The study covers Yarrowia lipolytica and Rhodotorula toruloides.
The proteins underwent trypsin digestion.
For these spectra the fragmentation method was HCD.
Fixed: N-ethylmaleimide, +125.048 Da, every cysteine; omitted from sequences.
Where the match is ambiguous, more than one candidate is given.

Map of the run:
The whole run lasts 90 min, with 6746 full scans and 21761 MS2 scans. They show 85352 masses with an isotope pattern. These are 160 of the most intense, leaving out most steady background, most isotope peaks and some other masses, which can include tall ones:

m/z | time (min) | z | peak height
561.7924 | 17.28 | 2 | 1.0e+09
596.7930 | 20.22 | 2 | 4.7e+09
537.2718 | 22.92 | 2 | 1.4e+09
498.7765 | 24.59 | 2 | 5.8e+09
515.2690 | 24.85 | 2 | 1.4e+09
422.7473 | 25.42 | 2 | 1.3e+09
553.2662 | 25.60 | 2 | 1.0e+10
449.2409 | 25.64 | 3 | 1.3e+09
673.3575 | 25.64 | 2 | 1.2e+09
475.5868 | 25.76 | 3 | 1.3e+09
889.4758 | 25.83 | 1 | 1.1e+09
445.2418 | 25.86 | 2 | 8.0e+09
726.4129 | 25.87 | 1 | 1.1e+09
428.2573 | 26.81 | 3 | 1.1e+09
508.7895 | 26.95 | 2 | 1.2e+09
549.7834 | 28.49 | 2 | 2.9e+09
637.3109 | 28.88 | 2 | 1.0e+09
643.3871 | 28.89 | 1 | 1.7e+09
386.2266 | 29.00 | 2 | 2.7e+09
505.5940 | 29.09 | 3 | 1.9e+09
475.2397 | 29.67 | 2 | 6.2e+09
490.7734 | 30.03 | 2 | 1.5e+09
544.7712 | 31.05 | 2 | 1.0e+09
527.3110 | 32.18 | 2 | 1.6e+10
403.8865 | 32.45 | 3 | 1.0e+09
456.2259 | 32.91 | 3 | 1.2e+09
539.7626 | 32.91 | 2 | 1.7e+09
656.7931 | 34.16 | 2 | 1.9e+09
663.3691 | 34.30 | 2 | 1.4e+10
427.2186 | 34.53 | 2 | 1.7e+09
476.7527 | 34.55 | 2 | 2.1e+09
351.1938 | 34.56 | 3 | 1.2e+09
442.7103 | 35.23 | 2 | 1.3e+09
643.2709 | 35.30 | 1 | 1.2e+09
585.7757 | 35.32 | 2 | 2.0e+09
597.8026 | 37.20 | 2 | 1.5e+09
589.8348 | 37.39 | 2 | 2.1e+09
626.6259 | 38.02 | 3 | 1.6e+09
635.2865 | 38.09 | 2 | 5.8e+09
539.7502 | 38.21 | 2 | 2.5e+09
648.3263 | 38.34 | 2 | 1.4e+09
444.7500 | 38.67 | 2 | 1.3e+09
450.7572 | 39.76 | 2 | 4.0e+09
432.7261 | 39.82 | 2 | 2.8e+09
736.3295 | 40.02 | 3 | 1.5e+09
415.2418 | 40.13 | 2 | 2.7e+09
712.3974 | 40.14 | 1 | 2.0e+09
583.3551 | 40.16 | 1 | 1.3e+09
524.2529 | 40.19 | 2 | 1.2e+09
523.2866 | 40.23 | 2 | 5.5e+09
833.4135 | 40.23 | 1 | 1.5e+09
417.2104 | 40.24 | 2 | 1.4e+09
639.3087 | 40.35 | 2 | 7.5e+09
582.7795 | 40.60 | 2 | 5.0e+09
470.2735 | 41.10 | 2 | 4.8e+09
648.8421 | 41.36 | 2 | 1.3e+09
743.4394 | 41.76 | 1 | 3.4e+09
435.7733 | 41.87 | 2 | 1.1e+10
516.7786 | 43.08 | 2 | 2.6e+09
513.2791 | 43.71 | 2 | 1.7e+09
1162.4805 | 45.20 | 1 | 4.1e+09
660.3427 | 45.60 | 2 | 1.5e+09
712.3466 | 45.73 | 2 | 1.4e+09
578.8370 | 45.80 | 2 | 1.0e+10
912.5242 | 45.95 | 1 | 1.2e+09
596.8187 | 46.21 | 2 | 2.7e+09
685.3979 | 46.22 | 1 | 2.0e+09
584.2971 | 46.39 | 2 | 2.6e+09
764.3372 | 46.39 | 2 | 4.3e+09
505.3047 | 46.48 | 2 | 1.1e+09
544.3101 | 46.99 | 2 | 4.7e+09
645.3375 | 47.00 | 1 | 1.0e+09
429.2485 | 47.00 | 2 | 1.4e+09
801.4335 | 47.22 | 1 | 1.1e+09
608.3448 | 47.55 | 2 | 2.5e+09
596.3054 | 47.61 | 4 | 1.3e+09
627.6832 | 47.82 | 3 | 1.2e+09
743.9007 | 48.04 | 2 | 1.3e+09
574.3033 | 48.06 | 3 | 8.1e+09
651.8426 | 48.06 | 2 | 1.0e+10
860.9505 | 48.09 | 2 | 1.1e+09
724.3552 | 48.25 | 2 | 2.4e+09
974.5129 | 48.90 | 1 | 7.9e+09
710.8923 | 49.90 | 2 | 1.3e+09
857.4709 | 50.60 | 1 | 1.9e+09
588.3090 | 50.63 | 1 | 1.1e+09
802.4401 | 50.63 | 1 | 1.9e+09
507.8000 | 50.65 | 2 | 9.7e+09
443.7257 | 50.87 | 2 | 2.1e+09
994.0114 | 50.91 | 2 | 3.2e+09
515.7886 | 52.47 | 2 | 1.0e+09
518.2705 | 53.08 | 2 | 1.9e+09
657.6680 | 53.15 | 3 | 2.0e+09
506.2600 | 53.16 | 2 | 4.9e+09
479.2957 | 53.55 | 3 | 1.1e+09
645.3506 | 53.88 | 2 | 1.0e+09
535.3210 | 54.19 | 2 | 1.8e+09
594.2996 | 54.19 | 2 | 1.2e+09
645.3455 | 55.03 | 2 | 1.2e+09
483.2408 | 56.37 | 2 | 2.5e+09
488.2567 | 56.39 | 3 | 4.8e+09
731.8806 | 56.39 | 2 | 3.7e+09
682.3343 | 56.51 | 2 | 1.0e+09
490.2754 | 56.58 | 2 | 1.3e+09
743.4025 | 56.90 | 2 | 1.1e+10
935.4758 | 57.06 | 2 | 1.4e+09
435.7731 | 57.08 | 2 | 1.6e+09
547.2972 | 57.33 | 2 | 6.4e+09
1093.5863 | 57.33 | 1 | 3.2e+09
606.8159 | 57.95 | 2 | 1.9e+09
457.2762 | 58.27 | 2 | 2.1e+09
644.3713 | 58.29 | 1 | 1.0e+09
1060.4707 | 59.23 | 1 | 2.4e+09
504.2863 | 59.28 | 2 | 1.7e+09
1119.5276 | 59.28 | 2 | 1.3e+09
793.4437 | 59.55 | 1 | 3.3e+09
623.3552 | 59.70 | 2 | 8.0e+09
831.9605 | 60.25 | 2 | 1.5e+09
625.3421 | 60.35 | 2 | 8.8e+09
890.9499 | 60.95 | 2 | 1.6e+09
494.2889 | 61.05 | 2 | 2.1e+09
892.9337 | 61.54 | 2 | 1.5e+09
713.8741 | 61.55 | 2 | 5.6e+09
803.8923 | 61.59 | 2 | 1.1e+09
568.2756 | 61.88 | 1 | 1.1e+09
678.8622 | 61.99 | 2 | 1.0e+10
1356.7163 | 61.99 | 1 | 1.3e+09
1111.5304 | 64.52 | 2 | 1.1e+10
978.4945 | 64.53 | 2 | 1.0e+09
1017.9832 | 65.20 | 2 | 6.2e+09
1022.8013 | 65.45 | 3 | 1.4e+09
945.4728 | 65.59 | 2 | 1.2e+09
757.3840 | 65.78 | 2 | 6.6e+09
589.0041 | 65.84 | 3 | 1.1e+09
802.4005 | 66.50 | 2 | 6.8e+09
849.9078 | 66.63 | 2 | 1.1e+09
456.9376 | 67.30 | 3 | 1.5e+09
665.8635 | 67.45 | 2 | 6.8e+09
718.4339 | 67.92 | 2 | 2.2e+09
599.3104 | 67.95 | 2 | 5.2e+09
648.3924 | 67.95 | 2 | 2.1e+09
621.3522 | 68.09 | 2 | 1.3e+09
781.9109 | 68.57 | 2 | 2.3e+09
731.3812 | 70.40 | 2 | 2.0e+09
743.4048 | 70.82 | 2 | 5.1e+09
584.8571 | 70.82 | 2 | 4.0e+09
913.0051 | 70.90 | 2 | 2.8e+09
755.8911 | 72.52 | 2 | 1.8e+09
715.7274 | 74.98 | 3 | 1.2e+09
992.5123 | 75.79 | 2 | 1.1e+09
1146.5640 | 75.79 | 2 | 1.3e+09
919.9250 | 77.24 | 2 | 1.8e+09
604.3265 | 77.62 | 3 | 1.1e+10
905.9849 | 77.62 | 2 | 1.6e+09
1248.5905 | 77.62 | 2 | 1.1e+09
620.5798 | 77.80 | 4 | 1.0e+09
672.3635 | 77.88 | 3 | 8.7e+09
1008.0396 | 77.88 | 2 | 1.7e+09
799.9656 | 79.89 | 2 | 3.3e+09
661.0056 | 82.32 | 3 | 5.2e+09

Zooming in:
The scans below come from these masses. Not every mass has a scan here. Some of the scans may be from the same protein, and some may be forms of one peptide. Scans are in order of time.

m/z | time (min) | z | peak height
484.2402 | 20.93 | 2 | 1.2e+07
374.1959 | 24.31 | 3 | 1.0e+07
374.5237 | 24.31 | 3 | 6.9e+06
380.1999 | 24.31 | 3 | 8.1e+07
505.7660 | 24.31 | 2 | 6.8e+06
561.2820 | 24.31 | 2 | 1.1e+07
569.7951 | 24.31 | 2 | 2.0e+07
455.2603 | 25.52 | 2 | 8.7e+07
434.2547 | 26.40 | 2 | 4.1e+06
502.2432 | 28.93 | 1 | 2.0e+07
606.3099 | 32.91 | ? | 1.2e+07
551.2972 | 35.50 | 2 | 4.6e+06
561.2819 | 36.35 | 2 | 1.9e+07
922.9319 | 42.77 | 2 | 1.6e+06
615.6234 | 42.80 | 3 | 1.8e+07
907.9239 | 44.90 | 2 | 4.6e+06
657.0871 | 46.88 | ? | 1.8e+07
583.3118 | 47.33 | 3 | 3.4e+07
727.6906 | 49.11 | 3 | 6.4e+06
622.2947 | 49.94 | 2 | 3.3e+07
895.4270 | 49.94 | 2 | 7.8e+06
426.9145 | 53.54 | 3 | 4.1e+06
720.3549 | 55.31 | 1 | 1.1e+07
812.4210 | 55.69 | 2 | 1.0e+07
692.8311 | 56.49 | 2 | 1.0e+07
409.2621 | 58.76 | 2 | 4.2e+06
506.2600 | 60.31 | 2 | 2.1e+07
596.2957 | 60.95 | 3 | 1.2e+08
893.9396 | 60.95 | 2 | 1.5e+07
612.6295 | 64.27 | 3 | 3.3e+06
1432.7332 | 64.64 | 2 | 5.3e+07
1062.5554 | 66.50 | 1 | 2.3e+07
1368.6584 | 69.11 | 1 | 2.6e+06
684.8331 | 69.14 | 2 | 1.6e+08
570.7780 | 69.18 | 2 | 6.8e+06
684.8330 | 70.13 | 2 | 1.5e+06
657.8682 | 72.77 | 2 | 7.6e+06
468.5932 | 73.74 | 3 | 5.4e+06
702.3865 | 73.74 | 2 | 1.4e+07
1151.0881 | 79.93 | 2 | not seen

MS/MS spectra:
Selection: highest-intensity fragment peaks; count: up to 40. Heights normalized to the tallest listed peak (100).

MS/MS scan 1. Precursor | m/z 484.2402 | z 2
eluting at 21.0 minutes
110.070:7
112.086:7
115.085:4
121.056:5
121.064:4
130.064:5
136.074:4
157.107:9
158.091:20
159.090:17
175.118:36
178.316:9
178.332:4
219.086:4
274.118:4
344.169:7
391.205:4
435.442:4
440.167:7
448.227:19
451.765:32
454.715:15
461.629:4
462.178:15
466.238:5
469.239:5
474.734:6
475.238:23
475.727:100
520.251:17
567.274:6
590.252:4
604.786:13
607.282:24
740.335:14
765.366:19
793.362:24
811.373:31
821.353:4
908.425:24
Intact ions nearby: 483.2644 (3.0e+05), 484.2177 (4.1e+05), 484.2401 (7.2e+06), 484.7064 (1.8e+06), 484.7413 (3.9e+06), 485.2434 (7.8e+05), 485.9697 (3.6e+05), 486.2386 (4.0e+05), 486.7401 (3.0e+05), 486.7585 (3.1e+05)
Possible sequences: {"RAYESWR": 0.99}
Fragment assignments:
112.086	imm(R-NH3)
136.074	imm(Y)
157.107	y1-H2O
158.091	y1-NH3
159.090	imm(W)
175.118	y1
274.118	int. SW
344.169	y2-NH3
391.205	b3
448.227	y3
475.238	precursor-H2O++
475.727	precursor-NH3++
520.251	b4
590.252	b5-NH3
607.282	b5
740.335	y5
765.366	a6
793.362	b6
811.373	y6

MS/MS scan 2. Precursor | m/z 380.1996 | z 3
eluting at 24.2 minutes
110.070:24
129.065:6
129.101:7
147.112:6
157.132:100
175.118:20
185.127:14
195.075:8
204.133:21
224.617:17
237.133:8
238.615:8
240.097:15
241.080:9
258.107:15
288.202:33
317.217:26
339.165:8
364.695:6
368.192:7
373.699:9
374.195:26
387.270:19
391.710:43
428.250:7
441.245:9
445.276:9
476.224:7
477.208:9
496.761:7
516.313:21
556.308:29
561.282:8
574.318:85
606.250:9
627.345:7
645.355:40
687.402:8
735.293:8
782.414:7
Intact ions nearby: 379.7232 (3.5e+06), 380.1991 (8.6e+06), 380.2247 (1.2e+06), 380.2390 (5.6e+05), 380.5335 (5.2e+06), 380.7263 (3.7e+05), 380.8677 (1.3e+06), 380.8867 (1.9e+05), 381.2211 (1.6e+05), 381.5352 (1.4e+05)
Possible sequences: {"QEVHEEVLR": 0.99}
Fragment assignments:
110.070	imm(H)
175.118	y1
237.133	int. VH
238.615	b4-H2O++
240.097	b2-H2O
241.080	b2-NH3
258.107	b2
288.202	y2
339.165	b3-H2O
374.195	precursor-H2O+++
387.270	y3
391.710	y6++
441.245	y7++
476.224	b4-H2O
477.208	b4-NH3
496.761	y8-H2O++
516.313	y4
606.250	b5-NH3
627.345	y5-H2O
645.355	y5
735.293	b6-NH3
782.414	y6

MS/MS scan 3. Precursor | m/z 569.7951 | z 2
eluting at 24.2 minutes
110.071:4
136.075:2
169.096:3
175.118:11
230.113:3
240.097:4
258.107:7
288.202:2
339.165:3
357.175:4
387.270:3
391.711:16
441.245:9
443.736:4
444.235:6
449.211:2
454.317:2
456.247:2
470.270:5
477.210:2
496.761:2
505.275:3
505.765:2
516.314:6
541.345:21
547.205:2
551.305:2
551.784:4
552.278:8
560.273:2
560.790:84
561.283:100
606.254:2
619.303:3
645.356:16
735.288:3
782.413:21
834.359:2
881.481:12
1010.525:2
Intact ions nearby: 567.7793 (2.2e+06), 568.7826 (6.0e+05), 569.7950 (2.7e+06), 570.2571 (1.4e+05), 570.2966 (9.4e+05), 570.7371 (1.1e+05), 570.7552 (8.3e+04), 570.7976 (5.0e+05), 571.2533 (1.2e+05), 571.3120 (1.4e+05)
The same neutral mass as scan 2, at another charge and at about the same time. The peaks in common include scan 2's y1, y2, y3, y4, y5, y6, y6++ and y7++.
Possible sequences: {"QEVHEEVLR": 0.99}
Fragment assignments:
110.071	imm(H)
175.118	y1
230.113	a2
240.097	b2-H2O
258.107	b2
288.202	y2
339.165	b3-H2O
357.175	b3
387.270	y3
391.711	y6++
441.245	y7++
477.210	b4-NH3
496.761	y8-H2O++
505.765	y8++
516.314	y4
560.790	precursor-H2O++
561.283	precursor-NH3++
606.254	b5-NH3
645.356	y5
735.288	b6-NH3
782.413	y6
834.359	b7-NH3
881.481	y7
1010.525	y8

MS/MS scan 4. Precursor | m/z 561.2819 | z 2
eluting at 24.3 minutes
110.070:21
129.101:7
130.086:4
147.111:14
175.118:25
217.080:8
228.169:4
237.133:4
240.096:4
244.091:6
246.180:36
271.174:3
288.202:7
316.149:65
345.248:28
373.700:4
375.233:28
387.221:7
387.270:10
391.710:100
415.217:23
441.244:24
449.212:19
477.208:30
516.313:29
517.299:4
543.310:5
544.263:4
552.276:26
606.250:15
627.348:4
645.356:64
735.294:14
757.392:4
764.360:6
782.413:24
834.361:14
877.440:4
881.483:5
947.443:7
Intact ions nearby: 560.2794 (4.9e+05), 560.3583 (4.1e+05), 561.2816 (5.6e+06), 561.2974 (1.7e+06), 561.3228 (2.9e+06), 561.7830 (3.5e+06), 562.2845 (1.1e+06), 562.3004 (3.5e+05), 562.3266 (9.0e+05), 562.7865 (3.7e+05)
Against scan 3, the neutral mass is about 17.03 Da lighter. Recurring here: scan 3's y2, y3, y4, y5, y6, y6++, y7 and y7++.
Possible sequences: {"(-17.03)-QEVHEEVLR": 0.99}
Fragment assignments:
110.070	imm(H)
175.118	y1
237.133	int. VH
271.174	y2-NH3
288.202	y2
387.270	y3
391.710	y6++
441.244	y7++
449.212	a4
477.208	b4
516.313	y4
552.276	precursor-H2O++
606.250	b5
627.348	y5-H2O
645.356	y5
735.294	b6
782.413	y6
834.361	b7
881.483	y7
947.443	b8

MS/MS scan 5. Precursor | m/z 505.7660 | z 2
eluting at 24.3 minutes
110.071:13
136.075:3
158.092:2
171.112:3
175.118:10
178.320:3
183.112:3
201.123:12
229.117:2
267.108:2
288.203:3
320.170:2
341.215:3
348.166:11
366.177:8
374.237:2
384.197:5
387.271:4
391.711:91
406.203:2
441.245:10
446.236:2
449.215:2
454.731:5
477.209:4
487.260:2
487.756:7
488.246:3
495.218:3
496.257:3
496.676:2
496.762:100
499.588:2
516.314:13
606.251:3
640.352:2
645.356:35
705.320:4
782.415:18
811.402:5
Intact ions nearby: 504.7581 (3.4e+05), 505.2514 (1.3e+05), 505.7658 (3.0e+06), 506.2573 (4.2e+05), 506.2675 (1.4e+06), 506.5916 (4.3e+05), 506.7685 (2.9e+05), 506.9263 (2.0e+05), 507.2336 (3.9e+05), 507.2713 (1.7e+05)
Compared with scan 3, this peptide measures about 128.06 Da lighter. The two peak together, so the shorter may have broken off the longer in the ion source. Recurring here: that scan's y1, y2, y3, y4, y5, y6, y6++ and y7++. Shifted by that mass: scan 3's b3 to 229.117 (b2 here).
Possible sequences: {"EVHEEVLR": 0.99}
Fragment assignments:
110.071	imm(H)
158.092	y1-NH3
175.118	y1
201.123	a2
229.117	b2
267.108	int. HE
288.203	y2
348.166	b3-H2O
366.177	b3
387.271	y3
391.711	y6++
441.245	y7++
477.209	b4-H2O
495.218	b4
496.762	precursor-H2O++
516.314	y4
606.251	b5-H2O
645.356	y5
705.320	b6-H2O
782.415	y6

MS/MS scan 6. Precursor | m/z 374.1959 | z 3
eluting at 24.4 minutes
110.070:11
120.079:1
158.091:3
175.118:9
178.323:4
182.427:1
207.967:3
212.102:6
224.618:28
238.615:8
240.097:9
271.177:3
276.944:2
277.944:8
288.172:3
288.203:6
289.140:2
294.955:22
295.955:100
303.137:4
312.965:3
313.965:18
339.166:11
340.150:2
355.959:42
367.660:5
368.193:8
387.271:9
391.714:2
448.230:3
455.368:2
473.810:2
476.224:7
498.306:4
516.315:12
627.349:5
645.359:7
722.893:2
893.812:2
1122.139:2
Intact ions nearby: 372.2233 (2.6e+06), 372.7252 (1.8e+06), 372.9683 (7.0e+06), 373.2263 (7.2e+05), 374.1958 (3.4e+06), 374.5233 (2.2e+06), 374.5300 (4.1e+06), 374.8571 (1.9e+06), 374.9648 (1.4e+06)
Relative to scan 3, the neutral mass is about 18.01 Da lighter. The peaks in common include that scan's y1, y2, y3, y4, y5 and y6++. Moved by the same mass: that scan's b2 to 240.097, b3 to 339.166.
Possible sequences: {"QE(-18.01)VHEEVLR": 0.85}
Fragment assignments:
110.070	imm(H)
158.091	y1-NH3
175.118	y1
212.102	a2
238.615	b4++
240.097	b2
271.177	y2-NH3
288.203	y2
303.137	b5++
339.166	b3
367.660	b6++
368.193	precursor-H2O+++
387.271	y3
391.714	y6++
448.230	a4
476.224	b4
498.306	y4-H2O
516.315	y4
627.349	y5-H2O
645.359	y5

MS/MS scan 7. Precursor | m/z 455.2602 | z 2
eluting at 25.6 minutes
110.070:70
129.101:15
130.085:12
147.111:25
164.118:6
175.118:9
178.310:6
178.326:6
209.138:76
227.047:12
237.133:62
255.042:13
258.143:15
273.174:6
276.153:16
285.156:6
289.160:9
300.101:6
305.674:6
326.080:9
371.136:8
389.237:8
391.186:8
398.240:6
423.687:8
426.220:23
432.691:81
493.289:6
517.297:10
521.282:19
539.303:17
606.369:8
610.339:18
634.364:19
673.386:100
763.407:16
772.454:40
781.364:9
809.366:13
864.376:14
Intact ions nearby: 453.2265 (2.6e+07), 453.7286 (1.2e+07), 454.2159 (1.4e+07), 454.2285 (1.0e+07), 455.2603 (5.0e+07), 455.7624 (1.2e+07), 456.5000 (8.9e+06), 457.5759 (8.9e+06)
Possible sequences: {"HVGVGALQ(+0.98)K": 0.99}
Fragment assignments:
110.070	imm(H)
129.101	y1-H2O
130.085	y1-NH3
147.111	y1
209.138	a2
237.133	b2
258.143	y2-H2O
276.153	y2
285.156	int. GVGA
389.237	y3
493.289	a6
517.297	y5
521.282	b6
606.369	a7
634.364	b7
673.386	y7
763.407	b8
772.454	y8

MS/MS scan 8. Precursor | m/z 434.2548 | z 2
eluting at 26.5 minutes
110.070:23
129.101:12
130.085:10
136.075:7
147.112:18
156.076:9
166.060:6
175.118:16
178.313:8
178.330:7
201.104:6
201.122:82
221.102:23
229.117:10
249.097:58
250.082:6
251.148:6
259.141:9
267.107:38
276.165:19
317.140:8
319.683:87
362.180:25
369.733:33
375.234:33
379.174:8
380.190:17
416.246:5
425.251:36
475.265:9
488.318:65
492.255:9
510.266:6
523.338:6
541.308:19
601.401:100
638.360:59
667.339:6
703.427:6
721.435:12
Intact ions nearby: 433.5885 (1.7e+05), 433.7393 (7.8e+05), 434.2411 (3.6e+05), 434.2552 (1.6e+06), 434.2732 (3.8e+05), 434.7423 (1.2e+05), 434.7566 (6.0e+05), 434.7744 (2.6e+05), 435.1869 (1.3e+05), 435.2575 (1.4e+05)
Possible sequences: {"EHLLVTR": 0.99}
Fragment assignments:
110.070	imm(H)
175.118	y1
201.122	int. VT
249.097	b2-H2O
251.148	int. HL
259.141	y2-NH3
267.107	b2
276.165	y2
362.180	b3-H2O
369.733	y6++
375.234	y3
380.190	b3
425.251	precursor-H2O++
475.265	b4-H2O
488.318	y4
601.401	y5
721.435	y6-NH3

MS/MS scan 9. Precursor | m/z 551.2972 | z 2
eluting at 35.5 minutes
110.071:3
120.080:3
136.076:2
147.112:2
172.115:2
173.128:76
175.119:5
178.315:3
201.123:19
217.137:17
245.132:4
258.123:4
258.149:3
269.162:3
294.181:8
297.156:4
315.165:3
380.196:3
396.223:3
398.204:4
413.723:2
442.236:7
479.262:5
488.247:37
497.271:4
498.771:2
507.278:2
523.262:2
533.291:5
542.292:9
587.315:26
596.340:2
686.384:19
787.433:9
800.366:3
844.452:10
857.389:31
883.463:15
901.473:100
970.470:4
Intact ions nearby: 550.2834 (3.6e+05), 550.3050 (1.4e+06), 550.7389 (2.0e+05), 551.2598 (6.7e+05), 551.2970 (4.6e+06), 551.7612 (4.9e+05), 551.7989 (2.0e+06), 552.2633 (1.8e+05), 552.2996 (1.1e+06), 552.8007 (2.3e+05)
Possible sequences: {"SIGGTVVPSER": 0.99}
Fragment assignments:
173.128	a2
175.119	y1
201.123	b2
297.156	b4-H2O
315.165	b4
398.204	b5-H2O
413.723	y8-H2O++
442.236	y9-H2O++
488.247	y4
497.271	b6-H2O
542.292	precursor-H2O++
587.315	y5
596.340	b7-H2O
686.384	y6
787.433	y7
844.452	y8
883.463	y9-H2O
901.473	y9

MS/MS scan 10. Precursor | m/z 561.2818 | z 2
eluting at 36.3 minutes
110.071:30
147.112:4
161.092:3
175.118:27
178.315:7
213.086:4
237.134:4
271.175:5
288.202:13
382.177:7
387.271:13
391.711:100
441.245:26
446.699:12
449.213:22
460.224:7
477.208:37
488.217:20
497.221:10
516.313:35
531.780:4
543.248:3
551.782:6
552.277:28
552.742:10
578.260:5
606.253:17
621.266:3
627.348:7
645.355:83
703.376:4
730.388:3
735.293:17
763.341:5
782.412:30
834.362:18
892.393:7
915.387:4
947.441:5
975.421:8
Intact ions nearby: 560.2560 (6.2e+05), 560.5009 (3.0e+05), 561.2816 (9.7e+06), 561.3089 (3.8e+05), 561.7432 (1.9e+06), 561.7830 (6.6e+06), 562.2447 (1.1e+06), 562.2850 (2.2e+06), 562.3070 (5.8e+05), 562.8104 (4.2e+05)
Same precursor as scan 4, but 12 min later. The peaks in common include that scan's y1, y2, y3, y4, y5, y6, y6++ and y7++.
Possible sequences: {"(-17.03)-QEVHEEVLR": 0.99}
Fragment assignments:
110.071	imm(H)
175.118	y1
213.086	a2
237.134	int. VH
271.175	y2-NH3
288.202	y2
387.271	y3
391.711	y6++
441.245	y7++
449.213	a4
477.208	b4
516.313	y4
552.277	precursor-H2O++
606.253	b5
627.348	y5-H2O
645.355	y5
735.293	b6
782.412	y6
834.362	b7
947.441	b8

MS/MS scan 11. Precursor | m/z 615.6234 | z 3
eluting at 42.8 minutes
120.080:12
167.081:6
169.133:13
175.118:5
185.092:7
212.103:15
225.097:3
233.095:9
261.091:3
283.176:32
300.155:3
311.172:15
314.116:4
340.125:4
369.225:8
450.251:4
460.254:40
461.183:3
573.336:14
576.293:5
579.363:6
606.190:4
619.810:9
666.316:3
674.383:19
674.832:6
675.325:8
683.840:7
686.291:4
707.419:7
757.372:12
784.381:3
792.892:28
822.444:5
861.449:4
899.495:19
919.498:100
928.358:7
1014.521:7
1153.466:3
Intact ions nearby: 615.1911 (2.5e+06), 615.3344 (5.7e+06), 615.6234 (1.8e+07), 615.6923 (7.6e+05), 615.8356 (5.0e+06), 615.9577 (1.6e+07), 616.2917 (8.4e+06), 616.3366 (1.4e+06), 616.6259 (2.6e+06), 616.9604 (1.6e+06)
Possible sequences: {"EMAFQSHDPQTGEVIR": 0.99}
Fragment assignments:
120.080	imm(F)
175.118	y1
233.095	a2
261.091	b2
314.116	b3-H2O
340.125	int. SHD
450.251	y8++
461.183	b4-H2O
573.336	y5
576.293	y10++
619.810	y11++
674.383	y6
674.832	y12-H2O++
675.325	y12-NH3++
683.840	y12++
757.372	y13++
784.381	y14-NH3++
792.892	y14++
899.495	y8
928.358	b8-H2O
1014.521	y9
1153.466	b10-H2O

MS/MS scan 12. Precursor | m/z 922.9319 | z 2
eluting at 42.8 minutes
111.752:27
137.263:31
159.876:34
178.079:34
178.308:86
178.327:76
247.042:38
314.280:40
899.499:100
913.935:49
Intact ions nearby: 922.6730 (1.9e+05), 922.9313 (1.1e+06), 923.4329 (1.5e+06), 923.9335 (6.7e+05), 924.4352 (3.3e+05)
Possible sequences: {"EMAFQSHDPQTGEVIR": 0.60}
Fragment assignments:
899.499	y8
913.935	precursor-H2O++

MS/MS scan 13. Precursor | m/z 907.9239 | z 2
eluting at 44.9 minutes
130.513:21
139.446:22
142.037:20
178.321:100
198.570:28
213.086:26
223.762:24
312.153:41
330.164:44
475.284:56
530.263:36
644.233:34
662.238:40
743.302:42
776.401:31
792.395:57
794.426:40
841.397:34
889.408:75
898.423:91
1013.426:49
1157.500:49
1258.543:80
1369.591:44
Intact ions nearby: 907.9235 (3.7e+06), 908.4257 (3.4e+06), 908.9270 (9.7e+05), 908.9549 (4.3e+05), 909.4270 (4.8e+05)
Possible sequences: {"ETVVQTGSDGPVDGYYK": 0.90}
Fragment assignments:
213.086	b2-H2O
312.153	b3-H2O
330.164	b3
530.263	y4
841.397	y7
898.423	y8
1157.500	y11
1258.543	y12
1369.591	y13-NH3

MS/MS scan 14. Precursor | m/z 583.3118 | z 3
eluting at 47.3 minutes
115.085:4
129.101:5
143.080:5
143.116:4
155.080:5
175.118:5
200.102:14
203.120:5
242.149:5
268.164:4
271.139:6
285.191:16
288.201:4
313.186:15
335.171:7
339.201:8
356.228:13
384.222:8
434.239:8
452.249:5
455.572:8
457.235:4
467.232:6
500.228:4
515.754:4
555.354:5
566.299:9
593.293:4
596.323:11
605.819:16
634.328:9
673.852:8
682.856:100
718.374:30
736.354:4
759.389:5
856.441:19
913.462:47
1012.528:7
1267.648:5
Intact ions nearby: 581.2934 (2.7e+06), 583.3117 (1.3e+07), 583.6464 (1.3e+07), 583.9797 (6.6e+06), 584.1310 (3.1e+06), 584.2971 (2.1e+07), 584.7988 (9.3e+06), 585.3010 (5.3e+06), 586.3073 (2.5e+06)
Possible sequences: {"AAGLAPGPTVGPYGGGLHR": 0.99}
Fragment assignments:
115.085	a2
143.080	b2
155.080	int. PG
175.118	y1
200.102	b3
242.149	int. AGL
285.191	a4
313.186	b4
339.201	int. GLAP
356.228	a5
384.222	b5
452.249	int. PGPTV
457.235	y9++
596.323	y6
605.819	y12++
634.328	y13++
673.852	y14-H2O++
682.856	y14++
718.374	y15++
759.389	y7
856.441	y8
913.462	y9
1012.528	y10
1267.648	y13

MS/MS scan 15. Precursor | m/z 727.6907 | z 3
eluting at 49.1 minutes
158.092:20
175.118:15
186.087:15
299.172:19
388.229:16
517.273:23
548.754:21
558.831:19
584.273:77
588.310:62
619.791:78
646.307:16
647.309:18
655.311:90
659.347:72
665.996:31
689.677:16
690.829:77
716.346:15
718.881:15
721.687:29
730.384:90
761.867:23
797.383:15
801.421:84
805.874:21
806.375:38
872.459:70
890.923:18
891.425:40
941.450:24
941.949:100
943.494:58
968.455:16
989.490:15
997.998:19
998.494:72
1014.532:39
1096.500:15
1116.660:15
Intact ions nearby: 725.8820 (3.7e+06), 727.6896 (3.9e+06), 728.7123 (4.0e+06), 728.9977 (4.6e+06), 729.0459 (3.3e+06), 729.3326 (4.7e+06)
Possible sequences: {"SSRPPAGEADQAAAAAAAAEAAAR": 0.99}
Fragment assignments:
158.092	y1-NH3
175.118	y1
388.229	y4
517.273	y5
548.754	b11++
584.273	b12++
588.310	y6
619.791	b13++
646.307	b14-H2O++
655.311	b14++
659.347	y7
690.829	b15++
721.687	precursor-H2O+++
730.384	y8
761.867	b17++
797.383	b18++
801.421	y9
872.459	y10
943.494	y11
1014.532	y12
1096.500	b11

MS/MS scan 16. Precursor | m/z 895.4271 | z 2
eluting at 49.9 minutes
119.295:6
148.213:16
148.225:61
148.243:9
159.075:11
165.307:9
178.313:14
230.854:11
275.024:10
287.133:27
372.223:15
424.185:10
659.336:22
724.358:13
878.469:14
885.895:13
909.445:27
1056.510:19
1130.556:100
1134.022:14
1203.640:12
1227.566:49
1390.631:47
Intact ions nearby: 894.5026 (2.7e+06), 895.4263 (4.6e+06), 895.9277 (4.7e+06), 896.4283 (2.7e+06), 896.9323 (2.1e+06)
Possible sequences: {"SAAGIYGNFGQANYSAAK": 0.90}
Fragment assignments:
159.075	b2
287.133	b4
724.358	y7
909.445	y9
1056.510	y10
1227.566	y12
1390.631	y13

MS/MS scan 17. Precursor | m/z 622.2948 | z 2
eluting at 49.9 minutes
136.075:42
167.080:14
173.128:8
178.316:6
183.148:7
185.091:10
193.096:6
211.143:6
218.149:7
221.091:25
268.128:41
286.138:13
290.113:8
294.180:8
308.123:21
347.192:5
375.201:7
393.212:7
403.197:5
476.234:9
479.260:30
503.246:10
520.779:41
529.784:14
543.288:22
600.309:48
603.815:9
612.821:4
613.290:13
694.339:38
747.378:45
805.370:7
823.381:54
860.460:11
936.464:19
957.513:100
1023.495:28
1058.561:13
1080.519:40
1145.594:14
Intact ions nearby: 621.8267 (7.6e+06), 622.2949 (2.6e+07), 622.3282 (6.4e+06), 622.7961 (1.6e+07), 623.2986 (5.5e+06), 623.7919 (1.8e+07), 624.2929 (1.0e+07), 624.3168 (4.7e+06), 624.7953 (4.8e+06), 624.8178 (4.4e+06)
Possible sequences: {"YGSLEAFEEAK": 0.99}
Fragment assignments:
136.075	imm(Y)
193.096	a2
218.149	y2
221.091	b2
290.113	b3-H2O
308.123	b3
347.192	y3
403.197	b4-H2O
476.234	y4
503.246	y9-H2O++
613.290	precursor-H2O++
694.339	y6
805.370	y7-H2O
823.381	y7
936.464	y8
1023.495	y9
1080.519	y10

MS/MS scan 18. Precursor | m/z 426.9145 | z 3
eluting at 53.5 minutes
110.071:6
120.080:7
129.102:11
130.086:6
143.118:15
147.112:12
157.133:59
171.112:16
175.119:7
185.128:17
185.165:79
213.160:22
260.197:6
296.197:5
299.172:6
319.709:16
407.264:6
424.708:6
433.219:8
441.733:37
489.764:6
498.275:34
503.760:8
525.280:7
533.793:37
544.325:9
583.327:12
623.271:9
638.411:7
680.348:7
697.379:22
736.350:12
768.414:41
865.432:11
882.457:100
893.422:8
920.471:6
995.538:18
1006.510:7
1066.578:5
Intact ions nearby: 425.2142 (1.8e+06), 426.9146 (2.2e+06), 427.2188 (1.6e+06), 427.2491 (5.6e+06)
Possible sequences: {"IVALNAH(+15.99)HFLK": 0.85}
Fragment assignments:
110.071	imm(H)
120.080	imm(F)
129.102	y1-H2O
130.086	y1-NH3
143.118	int. VA-CO
147.112	y1
157.133	int. AL-CO
171.112	int. VA
185.128	int. AL
185.165	a2
213.160	b2
260.197	y2
299.172	int. ALN
407.264	y3
433.219	y7-NH3++
441.733	y7++
489.764	y8-NH3++
498.275	y8++
525.280	y9-NH3++
533.793	y9++
544.325	y4
583.327	y10++
680.348	y5-NH3
697.379	y5
768.414	y6
865.432	y7-NH3
882.457	y7
995.538	y8
1066.578	y9

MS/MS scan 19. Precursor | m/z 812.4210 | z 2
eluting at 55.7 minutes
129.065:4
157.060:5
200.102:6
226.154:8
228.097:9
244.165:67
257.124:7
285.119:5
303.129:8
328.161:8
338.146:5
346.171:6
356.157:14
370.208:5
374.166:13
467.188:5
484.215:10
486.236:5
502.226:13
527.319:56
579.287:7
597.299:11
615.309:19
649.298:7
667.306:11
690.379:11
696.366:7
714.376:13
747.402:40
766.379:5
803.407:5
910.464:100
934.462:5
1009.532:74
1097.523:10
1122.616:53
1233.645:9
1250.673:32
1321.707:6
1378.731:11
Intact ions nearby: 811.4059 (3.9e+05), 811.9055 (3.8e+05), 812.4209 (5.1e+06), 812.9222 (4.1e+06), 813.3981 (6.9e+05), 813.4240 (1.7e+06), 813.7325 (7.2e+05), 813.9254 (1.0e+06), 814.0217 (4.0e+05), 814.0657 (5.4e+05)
Possible sequences: {"SSAGAQLVYGYPSVPK": 0.99}
Fragment assignments:
129.065	int. AG
157.060	b2-H2O
200.102	int. AQ
226.154	y2-H2O
228.097	b3-H2O
244.165	y2
257.124	int. GAQ
285.119	b4-H2O
303.129	b4
328.161	int. AGAQ
346.171	a5
356.157	b5-H2O
370.208	int. GAQL
374.166	b5
484.215	b6-H2O
502.226	b6
527.319	y5
597.299	b7-H2O
615.309	b7
690.379	y6
696.366	b8-H2O
714.376	b8
747.402	y7
803.407	precursor-H2O++
910.464	y8
934.462	b10
1009.532	y9
1097.523	b11
1122.616	y10
1233.645	y11-NH3
1250.673	y11
1321.707	y12
1378.731	y13

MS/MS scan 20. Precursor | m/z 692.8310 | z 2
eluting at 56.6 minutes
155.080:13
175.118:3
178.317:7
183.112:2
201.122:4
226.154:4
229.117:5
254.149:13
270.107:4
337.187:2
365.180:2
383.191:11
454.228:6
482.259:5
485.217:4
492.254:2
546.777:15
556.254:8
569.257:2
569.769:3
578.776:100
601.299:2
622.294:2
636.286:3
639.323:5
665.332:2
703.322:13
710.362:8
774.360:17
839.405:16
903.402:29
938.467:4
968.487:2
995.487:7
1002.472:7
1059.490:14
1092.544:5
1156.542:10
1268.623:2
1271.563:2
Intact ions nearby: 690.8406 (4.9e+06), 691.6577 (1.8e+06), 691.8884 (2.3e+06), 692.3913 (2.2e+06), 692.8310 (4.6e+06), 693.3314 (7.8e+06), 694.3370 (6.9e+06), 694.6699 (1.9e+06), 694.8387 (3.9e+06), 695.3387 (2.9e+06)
Possible sequences: {"IDPGVEAFAYM(+15.99)R": 0.99}
Fragment assignments:
155.080	int. PG
175.118	y1
201.122	a2
229.117	b2
254.149	int. PGV
270.107	int. DPG
365.180	b4-H2O
383.191	b4
454.228	int. PGVEA
482.259	b5
485.217	y3
492.254	y4-CH4SO
546.777	y10-CH4SO++
556.254	y4
569.769	y10-H2O++
578.776	y10++
601.299	int. PGVEAF
636.286	y11++
639.323	y5-CH4SO
703.322	y5
710.362	y6-CH4SO
774.360	y6
839.405	y7-CH4SO
903.402	y7
938.467	y8-CH4SO
995.487	y9-CH4SO
1002.472	y8
1059.490	y9
1092.544	y10-CH4SO
1156.542	y10
1271.563	y11

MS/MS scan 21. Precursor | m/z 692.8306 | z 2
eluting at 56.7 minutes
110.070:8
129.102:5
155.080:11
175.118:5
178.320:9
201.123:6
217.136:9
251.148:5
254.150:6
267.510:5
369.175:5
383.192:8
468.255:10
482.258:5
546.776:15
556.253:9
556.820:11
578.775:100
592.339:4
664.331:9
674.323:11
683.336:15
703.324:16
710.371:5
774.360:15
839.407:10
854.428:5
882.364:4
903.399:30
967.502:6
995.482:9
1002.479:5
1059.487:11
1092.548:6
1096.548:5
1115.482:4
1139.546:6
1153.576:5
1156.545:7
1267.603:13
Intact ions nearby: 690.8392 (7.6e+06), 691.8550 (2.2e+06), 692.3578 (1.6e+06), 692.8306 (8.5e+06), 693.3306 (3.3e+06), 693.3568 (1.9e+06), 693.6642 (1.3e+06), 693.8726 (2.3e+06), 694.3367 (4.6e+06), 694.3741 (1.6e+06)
Same precursor as scan 20 and at about the same time. The peaks in common include that scan's y4, y5, y6, y7, y8, y9, y10 and y10++.
Possible sequences: {"IDPGVEAFAYM(+15.99)R": 0.99}
Fragment assignments:
155.080	int. PG
175.118	y1
201.123	a2
254.150	int. PGV
369.175	int. DPGV
383.192	b4
482.258	b5
546.776	y10-CH4SO++
556.253	y4
578.775	y10++
664.331	b7-H2O
703.324	y5
774.360	y6
839.407	y7-CH4SO
903.399	y7
1002.479	y8
1059.487	y9
1092.548	y10-CH4SO
1156.545	y10

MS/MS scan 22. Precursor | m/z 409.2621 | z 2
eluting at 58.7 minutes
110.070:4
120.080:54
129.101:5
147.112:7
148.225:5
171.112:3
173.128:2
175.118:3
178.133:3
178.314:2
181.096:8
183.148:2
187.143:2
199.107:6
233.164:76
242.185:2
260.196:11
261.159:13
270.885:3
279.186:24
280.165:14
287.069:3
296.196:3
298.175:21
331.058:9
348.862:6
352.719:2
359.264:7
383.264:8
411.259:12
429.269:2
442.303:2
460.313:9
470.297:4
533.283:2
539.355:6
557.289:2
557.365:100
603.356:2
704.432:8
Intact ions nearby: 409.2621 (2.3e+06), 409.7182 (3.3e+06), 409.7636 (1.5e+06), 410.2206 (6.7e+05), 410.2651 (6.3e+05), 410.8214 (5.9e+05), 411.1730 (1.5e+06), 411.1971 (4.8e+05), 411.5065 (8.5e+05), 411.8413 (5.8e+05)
Possible sequences: {"LFPTVLK": 0.95}
Fragment assignments:
120.080	imm(F)
129.101	y1-H2O
147.112	y1
171.112	int. PT-CO
181.096	int. PT-H2O
199.107	int. PT
233.164	a2
242.185	y2-H2O
260.196	y2
261.159	b2
279.186	y5++
280.165	int. PTV-H2O
298.175	int. PTV
352.719	y6++
359.264	y3
411.259	int. PTVL
442.303	y4-H2O
460.313	y4
539.355	y5-H2O
557.365	y5
704.432	y6

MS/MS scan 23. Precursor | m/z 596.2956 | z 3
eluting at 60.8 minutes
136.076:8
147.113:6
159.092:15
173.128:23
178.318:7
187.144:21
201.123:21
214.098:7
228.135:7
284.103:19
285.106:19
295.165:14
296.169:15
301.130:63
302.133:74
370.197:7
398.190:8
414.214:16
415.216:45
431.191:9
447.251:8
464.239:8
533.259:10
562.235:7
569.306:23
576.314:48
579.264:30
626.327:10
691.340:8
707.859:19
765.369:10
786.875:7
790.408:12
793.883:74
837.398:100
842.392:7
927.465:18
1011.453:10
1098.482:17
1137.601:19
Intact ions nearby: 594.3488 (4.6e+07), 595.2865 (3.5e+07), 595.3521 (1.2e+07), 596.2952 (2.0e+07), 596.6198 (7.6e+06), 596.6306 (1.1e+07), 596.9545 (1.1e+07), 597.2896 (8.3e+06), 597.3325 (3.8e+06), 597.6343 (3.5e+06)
Possible sequences: {"LSGDYNPLHVDPNFAK": 0.99}
Fragment assignments:
136.076	imm(Y)
147.113	y1
173.128	a2
201.123	b2
464.239	y8++
569.306	y10++
576.314	y5
626.327	y11++
691.340	y6
707.859	y12++
765.369	y13++
790.408	y7
793.883	y14++
837.398	y15++
927.465	y8
1137.601	y10

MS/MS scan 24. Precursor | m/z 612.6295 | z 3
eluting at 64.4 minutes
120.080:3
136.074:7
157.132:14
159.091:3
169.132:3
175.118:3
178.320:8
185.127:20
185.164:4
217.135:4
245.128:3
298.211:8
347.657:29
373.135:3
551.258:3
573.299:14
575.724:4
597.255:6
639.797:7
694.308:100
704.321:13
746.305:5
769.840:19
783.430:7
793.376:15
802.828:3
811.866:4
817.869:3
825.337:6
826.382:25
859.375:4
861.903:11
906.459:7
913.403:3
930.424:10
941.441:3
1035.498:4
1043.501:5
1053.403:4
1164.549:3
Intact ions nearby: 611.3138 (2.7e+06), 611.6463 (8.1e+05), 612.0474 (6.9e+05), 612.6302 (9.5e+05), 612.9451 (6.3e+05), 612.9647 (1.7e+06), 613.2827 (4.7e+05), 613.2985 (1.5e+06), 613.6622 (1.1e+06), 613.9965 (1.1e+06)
Possible sequences: {"LALMENEELVPGHCR": 0.99}
Fragment assignments:
157.132	a2
175.118	y1
185.127	b2
298.211	b3
347.657	y5++
373.135	int. ENE
551.258	y13+++
597.255	y4
639.797	y10++
694.308	y5
704.321	y11++
769.840	y12++
793.376	y6
817.869	y13-NH3++
826.382	y13++
861.903	y14++
906.459	y7
913.403	b8-NH3
930.424	b8
1035.498	y8
1043.501	b9
1164.549	y9

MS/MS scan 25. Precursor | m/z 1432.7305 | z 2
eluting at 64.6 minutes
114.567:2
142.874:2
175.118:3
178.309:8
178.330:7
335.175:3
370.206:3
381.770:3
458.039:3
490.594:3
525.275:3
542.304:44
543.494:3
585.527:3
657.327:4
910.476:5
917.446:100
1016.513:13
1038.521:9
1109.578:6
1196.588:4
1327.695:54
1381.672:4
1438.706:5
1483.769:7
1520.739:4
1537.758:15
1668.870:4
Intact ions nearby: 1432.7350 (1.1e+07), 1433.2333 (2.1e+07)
Possible sequences: {"AAAAQLQQQQASGQGVPTLVPYDPAQAR": 0.90}
Fragment assignments:
175.118	y1
370.206	int. QLQ
525.275	y5-NH3
542.304	y5
657.327	y6
910.476	b9
917.446	y8
1016.513	y9
1038.521	b10
1109.578	b11
1196.588	b12
1327.695	y12
1381.672	b14
1438.706	b15
1483.769	y14
1520.739	b16-NH3
1537.758	b16
1668.870	y16

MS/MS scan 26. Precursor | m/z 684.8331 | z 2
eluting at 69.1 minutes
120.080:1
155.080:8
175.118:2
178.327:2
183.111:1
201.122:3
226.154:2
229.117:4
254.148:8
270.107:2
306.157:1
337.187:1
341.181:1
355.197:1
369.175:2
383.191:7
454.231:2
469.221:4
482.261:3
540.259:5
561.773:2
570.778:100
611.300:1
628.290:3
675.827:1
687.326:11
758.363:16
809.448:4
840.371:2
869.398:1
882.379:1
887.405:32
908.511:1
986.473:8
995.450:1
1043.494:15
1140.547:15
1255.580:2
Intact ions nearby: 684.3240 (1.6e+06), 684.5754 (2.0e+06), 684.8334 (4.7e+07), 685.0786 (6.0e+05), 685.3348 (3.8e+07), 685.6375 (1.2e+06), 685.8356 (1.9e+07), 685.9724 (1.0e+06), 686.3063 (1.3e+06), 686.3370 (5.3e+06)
Relative to scan 21, the neutral mass is about 16.00 Da lighter. Recurring here: that scan's b4, b5 and y1. Shifted by that mass: scan 21's y4 to 540.259, y5 to 687.326, y6 to 758.363, y7 to 887.405, y8 to 986.473.
Possible sequences: {"IDPGVEAFAYMR": 0.99}
Fragment assignments:
120.080	imm(F)
155.080	int. PG
175.118	y1
201.122	a2
229.117	b2
254.148	int. PGV
270.107	int. DPG
306.157	y2
355.197	a4
369.175	int. DPGV
383.191	b4
454.231	int. PGVEA
469.221	y3
482.261	b5
540.259	y4
561.773	y10-H2O++
570.778	y10++
611.300	b6
628.290	y11++
675.827	precursor-H2O++
687.326	y5
758.363	y6
869.398	y7-H2O
887.405	y7
986.473	y8
1043.494	y9
1140.547	y10
1255.580	y11

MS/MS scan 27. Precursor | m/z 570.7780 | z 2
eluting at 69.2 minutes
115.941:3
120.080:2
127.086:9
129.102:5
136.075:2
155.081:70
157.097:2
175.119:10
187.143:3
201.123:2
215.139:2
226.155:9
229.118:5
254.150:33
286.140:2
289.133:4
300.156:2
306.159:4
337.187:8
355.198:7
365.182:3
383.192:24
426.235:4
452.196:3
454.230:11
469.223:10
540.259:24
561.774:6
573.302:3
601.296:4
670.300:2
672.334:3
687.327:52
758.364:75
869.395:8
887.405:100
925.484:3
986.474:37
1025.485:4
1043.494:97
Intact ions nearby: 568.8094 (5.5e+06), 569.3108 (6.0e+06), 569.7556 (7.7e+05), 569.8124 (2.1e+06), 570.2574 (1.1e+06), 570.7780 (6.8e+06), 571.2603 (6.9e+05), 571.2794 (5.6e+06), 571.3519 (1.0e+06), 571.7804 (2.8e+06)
Relative to scan 26, the neutral mass is about 228.11 Da lighter. Recurring here: that scan's y2, y3, y4, y5, y6, y7, y8 and y9. Moved by the same mass: scan 26's b4 to 155.081 (b2 here), b5 to 254.150 (b3 here), b6 to 383.192 (b4 here).
Possible sequences: {"PGVEAFAYMR": 0.99}
Fragment assignments:
120.080	imm(F)
127.086	a2
129.102	int. GV-CO
136.075	imm(Y)
155.081	b2
157.097	int. GV
175.119	y1
201.123	int. VE-CO
226.155	a3
229.118	int. VE
254.150	b3
286.140	int. GVE
289.133	y2-NH3
300.156	int. VEA
306.159	y2
355.198	a4
365.182	b4-H2O
383.192	b4
426.235	a5
452.196	y3-NH3
454.230	b5
469.223	y3
540.259	y4
561.774	precursor-H2O++
573.302	a6
601.296	b6
670.300	y5-NH3
672.334	b7
687.327	y5
758.364	y6
869.395	y7-H2O
887.405	y7
986.474	y8
1025.485	y9-H2O
1043.494	y9

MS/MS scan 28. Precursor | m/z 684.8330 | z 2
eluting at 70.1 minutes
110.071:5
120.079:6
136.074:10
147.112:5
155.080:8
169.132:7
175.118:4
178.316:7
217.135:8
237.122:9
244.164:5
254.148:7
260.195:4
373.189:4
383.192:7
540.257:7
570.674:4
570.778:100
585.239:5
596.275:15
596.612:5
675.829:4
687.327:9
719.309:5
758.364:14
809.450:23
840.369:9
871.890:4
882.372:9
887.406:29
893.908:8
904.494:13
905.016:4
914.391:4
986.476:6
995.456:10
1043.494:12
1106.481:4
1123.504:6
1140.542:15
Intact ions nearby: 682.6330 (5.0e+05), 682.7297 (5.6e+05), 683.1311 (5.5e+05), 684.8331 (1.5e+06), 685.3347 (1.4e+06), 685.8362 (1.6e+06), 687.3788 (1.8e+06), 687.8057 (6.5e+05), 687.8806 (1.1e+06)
Same precursor as scan 26. Shared peaks include scan 26's y4, y5, y6, y7, y8, y9, y10 and y10++.
Possible sequences: {"IDPGVEAFAYMR": 0.99}
Fragment assignments:
120.079	imm(F)
136.074	imm(Y)
155.080	int. PG
175.118	y1
254.148	int. PGV
383.192	b4
540.257	y4
570.778	y10++
675.829	precursor-H2O++
687.327	y5
758.364	y6
887.406	y7
986.476	y8
1043.494	y9
1140.542	y10

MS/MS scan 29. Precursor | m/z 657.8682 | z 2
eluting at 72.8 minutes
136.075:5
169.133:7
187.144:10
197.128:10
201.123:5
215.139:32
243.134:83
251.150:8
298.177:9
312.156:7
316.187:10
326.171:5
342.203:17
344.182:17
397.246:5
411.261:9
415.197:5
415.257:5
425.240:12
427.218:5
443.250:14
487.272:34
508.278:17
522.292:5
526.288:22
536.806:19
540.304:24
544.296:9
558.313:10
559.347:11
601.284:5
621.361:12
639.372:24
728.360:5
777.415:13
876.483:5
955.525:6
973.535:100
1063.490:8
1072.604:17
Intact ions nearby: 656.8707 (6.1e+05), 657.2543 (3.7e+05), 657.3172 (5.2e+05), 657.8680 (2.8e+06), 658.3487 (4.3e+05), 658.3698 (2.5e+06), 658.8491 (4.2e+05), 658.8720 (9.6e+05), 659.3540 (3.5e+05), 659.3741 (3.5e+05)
Possible sequences: {"LEVPVW(+31.99)VDVVK": 0.90}
Fragment assignments:
169.133	int. VP-CO
197.128	int. VP
215.139	a2
243.134	b2
326.171	int. EVP
342.203	b3
415.197	int. PVW(+31.99)
425.240	int. EVPV
443.250	y4-NH3
487.272	y8++
536.806	y9++
559.347	y5
728.360	int. PVW(+31.99)VDV
777.415	y6
876.483	y7
955.525	y8-H2O
973.535	y8
1072.604	y9

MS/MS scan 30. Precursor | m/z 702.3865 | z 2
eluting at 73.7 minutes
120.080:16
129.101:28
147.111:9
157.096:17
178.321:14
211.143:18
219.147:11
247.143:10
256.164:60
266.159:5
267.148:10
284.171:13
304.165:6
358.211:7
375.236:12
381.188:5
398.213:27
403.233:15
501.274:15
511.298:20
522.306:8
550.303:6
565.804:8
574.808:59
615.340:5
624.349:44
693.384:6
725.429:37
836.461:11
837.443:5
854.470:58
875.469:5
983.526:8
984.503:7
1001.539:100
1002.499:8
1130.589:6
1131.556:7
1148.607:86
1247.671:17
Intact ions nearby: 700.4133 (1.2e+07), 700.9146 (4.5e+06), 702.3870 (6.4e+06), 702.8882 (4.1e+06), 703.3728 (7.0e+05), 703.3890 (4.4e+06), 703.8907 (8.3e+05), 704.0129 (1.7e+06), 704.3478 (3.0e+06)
Possible sequences: {"GVVFFETIINHK": 0.99}
Fragment assignments:
120.080	imm(F)
129.101	a2
147.111	y1
157.096	b2
219.147	int. VF-CO
247.143	int. VF
256.164	b3
266.159	y2-H2O
284.171	y2
375.236	a4
381.188	y3-NH3
398.213	y3
403.233	b4
501.274	y8++
511.298	y4
522.306	a5
550.303	b5
565.804	y9-H2O++
574.808	y9++
615.340	y10-H2O++
693.384	precursor-H2O++
725.429	y6
836.461	y7-H2O
837.443	y7-NH3
854.470	y7
875.469	b8-H2O
983.526	y8-H2O
984.503	y8-NH3
1001.539	y8
1130.589	y9-H2O
1148.607	y9
1247.671	y10

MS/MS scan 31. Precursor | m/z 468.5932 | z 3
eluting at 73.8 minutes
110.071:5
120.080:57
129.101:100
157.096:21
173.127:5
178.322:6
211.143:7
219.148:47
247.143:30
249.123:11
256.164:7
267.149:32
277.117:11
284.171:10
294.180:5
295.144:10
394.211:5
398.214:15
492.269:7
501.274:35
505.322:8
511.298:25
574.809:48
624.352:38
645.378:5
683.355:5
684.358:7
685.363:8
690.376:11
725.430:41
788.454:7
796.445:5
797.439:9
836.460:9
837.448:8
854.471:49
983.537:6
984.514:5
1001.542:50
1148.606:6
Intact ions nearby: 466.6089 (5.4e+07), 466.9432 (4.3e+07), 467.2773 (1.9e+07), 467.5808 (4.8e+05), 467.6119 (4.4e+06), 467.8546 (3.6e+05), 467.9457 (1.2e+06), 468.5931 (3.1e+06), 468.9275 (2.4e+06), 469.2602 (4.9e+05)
The same neutral mass as scan 30, in a different charge state and at about the same time. Recurring here: scan 30's y3, y4, y6, y7, y8, y8++, y9 and y9++.
Possible sequences: {"GVVFFETIINHK": 0.99}
Fragment assignments:
110.071	imm(H)
120.080	imm(F)
129.101	a2
157.096	b2
219.148	int. VF-CO
247.143	int. VF
249.123	int. FE-CO
256.164	b3
267.149	y2-NH3
277.117	int. FE
284.171	y2
295.144	int. FF
394.211	int. VFF
398.214	y3
492.269	y8-H2O++
501.274	y8++
511.298	y4
574.809	y9++
725.430	y6
836.460	y7-H2O
837.448	y7-NH3
854.471	y7
983.537	y8-H2O
984.514	y8-NH3
1001.542	y8
1148.606	y9

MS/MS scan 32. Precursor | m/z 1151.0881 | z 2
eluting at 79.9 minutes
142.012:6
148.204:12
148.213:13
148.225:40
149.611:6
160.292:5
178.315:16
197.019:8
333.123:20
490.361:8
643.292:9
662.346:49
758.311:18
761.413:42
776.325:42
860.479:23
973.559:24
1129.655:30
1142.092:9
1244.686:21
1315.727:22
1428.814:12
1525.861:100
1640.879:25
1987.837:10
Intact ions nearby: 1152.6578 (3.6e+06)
Possible sequences: {"M(+15.99)GQGGTLDPLADGVLVVGTNAATK": 0.90}
Fragment assignments:
333.123	b3
643.292	b7-H2O
662.346	y7
758.311	b8-H2O
761.413	y8
776.325	b8
860.479	y9
973.559	y10
1129.655	y12
1142.092	precursor-H2O++
1244.686	y13
1315.727	y14
1428.814	y15
1525.861	y16
1640.879	y17

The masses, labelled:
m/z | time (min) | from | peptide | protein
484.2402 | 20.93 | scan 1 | RAYESWR | aldehyde dehydrogenase (NAD(+)) (A0A0K3CID9)
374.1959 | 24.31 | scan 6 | QE(-18.01)VHEEVLR | FAD/NAD(P)-binding domain-containing protein (A0A2T0A1M3)
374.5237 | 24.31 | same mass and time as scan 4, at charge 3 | (-17.03)-QEVHEEVLR | FAD/NAD(P)-binding domain-containing protein (A0A2T0A1M3)
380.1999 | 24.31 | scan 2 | QEVHEEVLR | FAD/NAD(P)-binding domain-containing protein (A0A2T0A1M3)
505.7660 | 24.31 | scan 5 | EVHEEVLR | FAD/NAD(P)-binding domain-containing protein (A0A2T0A1M3)
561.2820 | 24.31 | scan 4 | (-17.03)-QEVHEEVLR | FAD/NAD(P)-binding domain-containing protein (A0A2T0A1M3)
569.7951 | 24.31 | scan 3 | QEVHEEVLR | FAD/NAD(P)-binding domain-containing protein (A0A2T0A1M3)
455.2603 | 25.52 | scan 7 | HVGVGALQ(+0.98)K | RHTO0S04e11188g1_1 (A0A061AQF6)
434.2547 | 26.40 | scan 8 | EHLLVTR | rRNA 2'-O-methyltransferase fibrillarin (A0A511KQN1)
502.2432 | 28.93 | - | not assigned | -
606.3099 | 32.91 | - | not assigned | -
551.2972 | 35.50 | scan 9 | SIGGTVVPSER | aldehyde dehydrogenase (NAD(+)) (A0A0K3CID9)
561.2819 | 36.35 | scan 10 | (-17.03)-QEVHEEVLR | FAD/NAD(P)-binding domain-containing protein (A0A2T0A1M3)
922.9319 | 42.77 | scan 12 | EMAFQSHDPQTGEVIR (uncertain) | Complexed with Cdc5 protein Cwf19 (A0A0K3CQB7), if the peptide is right
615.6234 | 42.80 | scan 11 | EMAFQSHDPQTGEVIR | Complexed with Cdc5 protein Cwf19 (A0A0K3CQB7)
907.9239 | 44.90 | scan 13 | ETVVQTGSDGPVDGYYK | FAD/NAD(P)-binding domain-containing protein (A0A2T0A1M3)
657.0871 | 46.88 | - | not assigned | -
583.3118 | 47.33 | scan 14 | AAGLAPGPTVGPYGGGLHR | Enzyme activator (A0A0K3CIA8)
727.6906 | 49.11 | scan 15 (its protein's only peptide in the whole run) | SSRPPAGEADQAAAAAAAAEAAAR | BY PROTMAP: gi|342318908|gb|EGU10864.1| RNA binding protein [Rhodotorula glutinis ATCC 204091] (A0A0K3CPZ8) (rests on one peptide)
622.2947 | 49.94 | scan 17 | YGSLEAFEEAK | Complexed with Cdc5 protein Cwf19 (A0A0K3CQB7)
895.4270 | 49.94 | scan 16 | SAAGIYGNFGQANYSAAK | RHTO0S32e00518g1_1 (A0A061BIF9)
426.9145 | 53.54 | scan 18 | IVALNAH(+15.99)HFLK | rRNA 2'-O-methyltransferase fibrillarin (A0A511KQN1)
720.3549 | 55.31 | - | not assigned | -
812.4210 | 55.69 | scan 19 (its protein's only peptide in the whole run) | SSAGAQLVYGYPSVPK | Nitrogen permease regulator 3 (A0A061BLV8) (rests on one peptide)
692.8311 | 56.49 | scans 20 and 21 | IDPGVEAFAYM(+15.99)R | RHTO0S23e00584g1_1 (A0A061BGK3)
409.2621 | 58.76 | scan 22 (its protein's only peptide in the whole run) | LFPTVLK | Uncharacterized protein (A0A511KDJ1) (rests on one peptide)
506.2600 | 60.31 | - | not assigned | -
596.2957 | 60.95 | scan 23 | LSGDYNPLHVDPNFAK | RHTO0S32e00518g1_1 (A0A061BIF9)
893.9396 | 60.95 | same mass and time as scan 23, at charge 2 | LSGDYNPLHVDPNFAK | RHTO0S32e00518g1_1 (A0A061BIF9)
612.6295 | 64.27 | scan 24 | LALMENEELVPGHCR | Complexed with Cdc5 protein Cwf19 (A0A0K3CQB7)
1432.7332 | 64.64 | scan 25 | AAAAQLQQQQASGQGVPTLVPYDPAQAR | Enzyme activator (A0A0K3CIA8)
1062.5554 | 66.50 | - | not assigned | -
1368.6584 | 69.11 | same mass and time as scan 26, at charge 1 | IDPGVEAFAYMR | RHTO0S23e00584g1_1 (A0A061BGK3)
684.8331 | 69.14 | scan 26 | IDPGVEAFAYMR | RHTO0S23e00584g1_1 (A0A061BGK3)
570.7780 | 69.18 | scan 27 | PGVEAFAYMR | RHTO0S23e00584g1_1 (A0A061BGK3)
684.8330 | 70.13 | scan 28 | IDPGVEAFAYMR | RHTO0S23e00584g1_1 (A0A061BGK3)
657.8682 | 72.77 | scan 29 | LEVPVW(+31.99)VDVVK | RHTO0S04e11188g1_1 (A0A061AQF6)
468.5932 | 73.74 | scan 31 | GVVFFETIINHK | Complexed with Cdc5 protein Cwf19 (A0A0K3CQB7)
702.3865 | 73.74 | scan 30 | GVVFFETIINHK | Complexed with Cdc5 protein Cwf19 (A0A0K3CQB7)
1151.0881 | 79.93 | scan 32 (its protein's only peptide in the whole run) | M(+15.99)GQGGTLDPLADGVLVVGTNAATK | tRNA pseudouridine(55) synthase (A0A061APH0) (rests on one peptide)

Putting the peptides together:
- Scans 1 and 9: 2 peptides of aldehyde dehydrogenase (NAD(+)) (FGENESH: predicted gene_8.108, A0A0K3CID9). These scans cover residues 89-95 and 155-165 of its 540 residues.
- Scans 2, 3, 4, 5, 6, 10 and 13: 3 peptides of FAD/NAD(P)-binding domain-containing protein (AAT19DRAFT_10017, A0A2T0A1M3). These scans cover residues 248-256 and 438-454 of its 469 residues.
- Scans 7 and 29: 2 peptides of RHTO0S04e11188g1_1 (RHTO0S_04e11188g, A0A061AQF6). These scans cover residues 26-36 and 67-75 of its 151 residues.
- Scans 8 and 18: 2 peptides of rRNA 2'-O-methyltransferase fibrillarin (Rt10032_c24g6686, A0A511KQN1). These scans cover residues 118-124 and 267-277 of its 342 residues.
- Scans 11, 17, 24, 30 and 31: 4 peptides of Complexed with Cdc5 protein Cwf19 (FGENESH: predicted gene_15.24, A0A0K3CQB7). These scans cover residues 261-271, 519-534, 644-658 and 697-708 of its 872 residues. Scan 12 may belong here too.
- Scans 14 and 25: 2 peptides of Enzyme activator (FGENESH: predicted gene_10.77, A0A0K3CIA8). These scans cover residues 451-469 and 740-767 of its 928 residues.
- Scans 16 and 23: 2 peptides of RHTO0S32e00518g1_1 (RHTO0S_32e00518g, A0A061BIF9). These scans cover residues 143-160 and 796-811 of its 891 residues.
- Scans 20, 21, 26, 27 and 28: 2 peptides of RHTO0S23e00584g1_1 (RHTO0S_23e00584g, A0A061BGK3). These scans cover residues 12-23 of its 96 residues.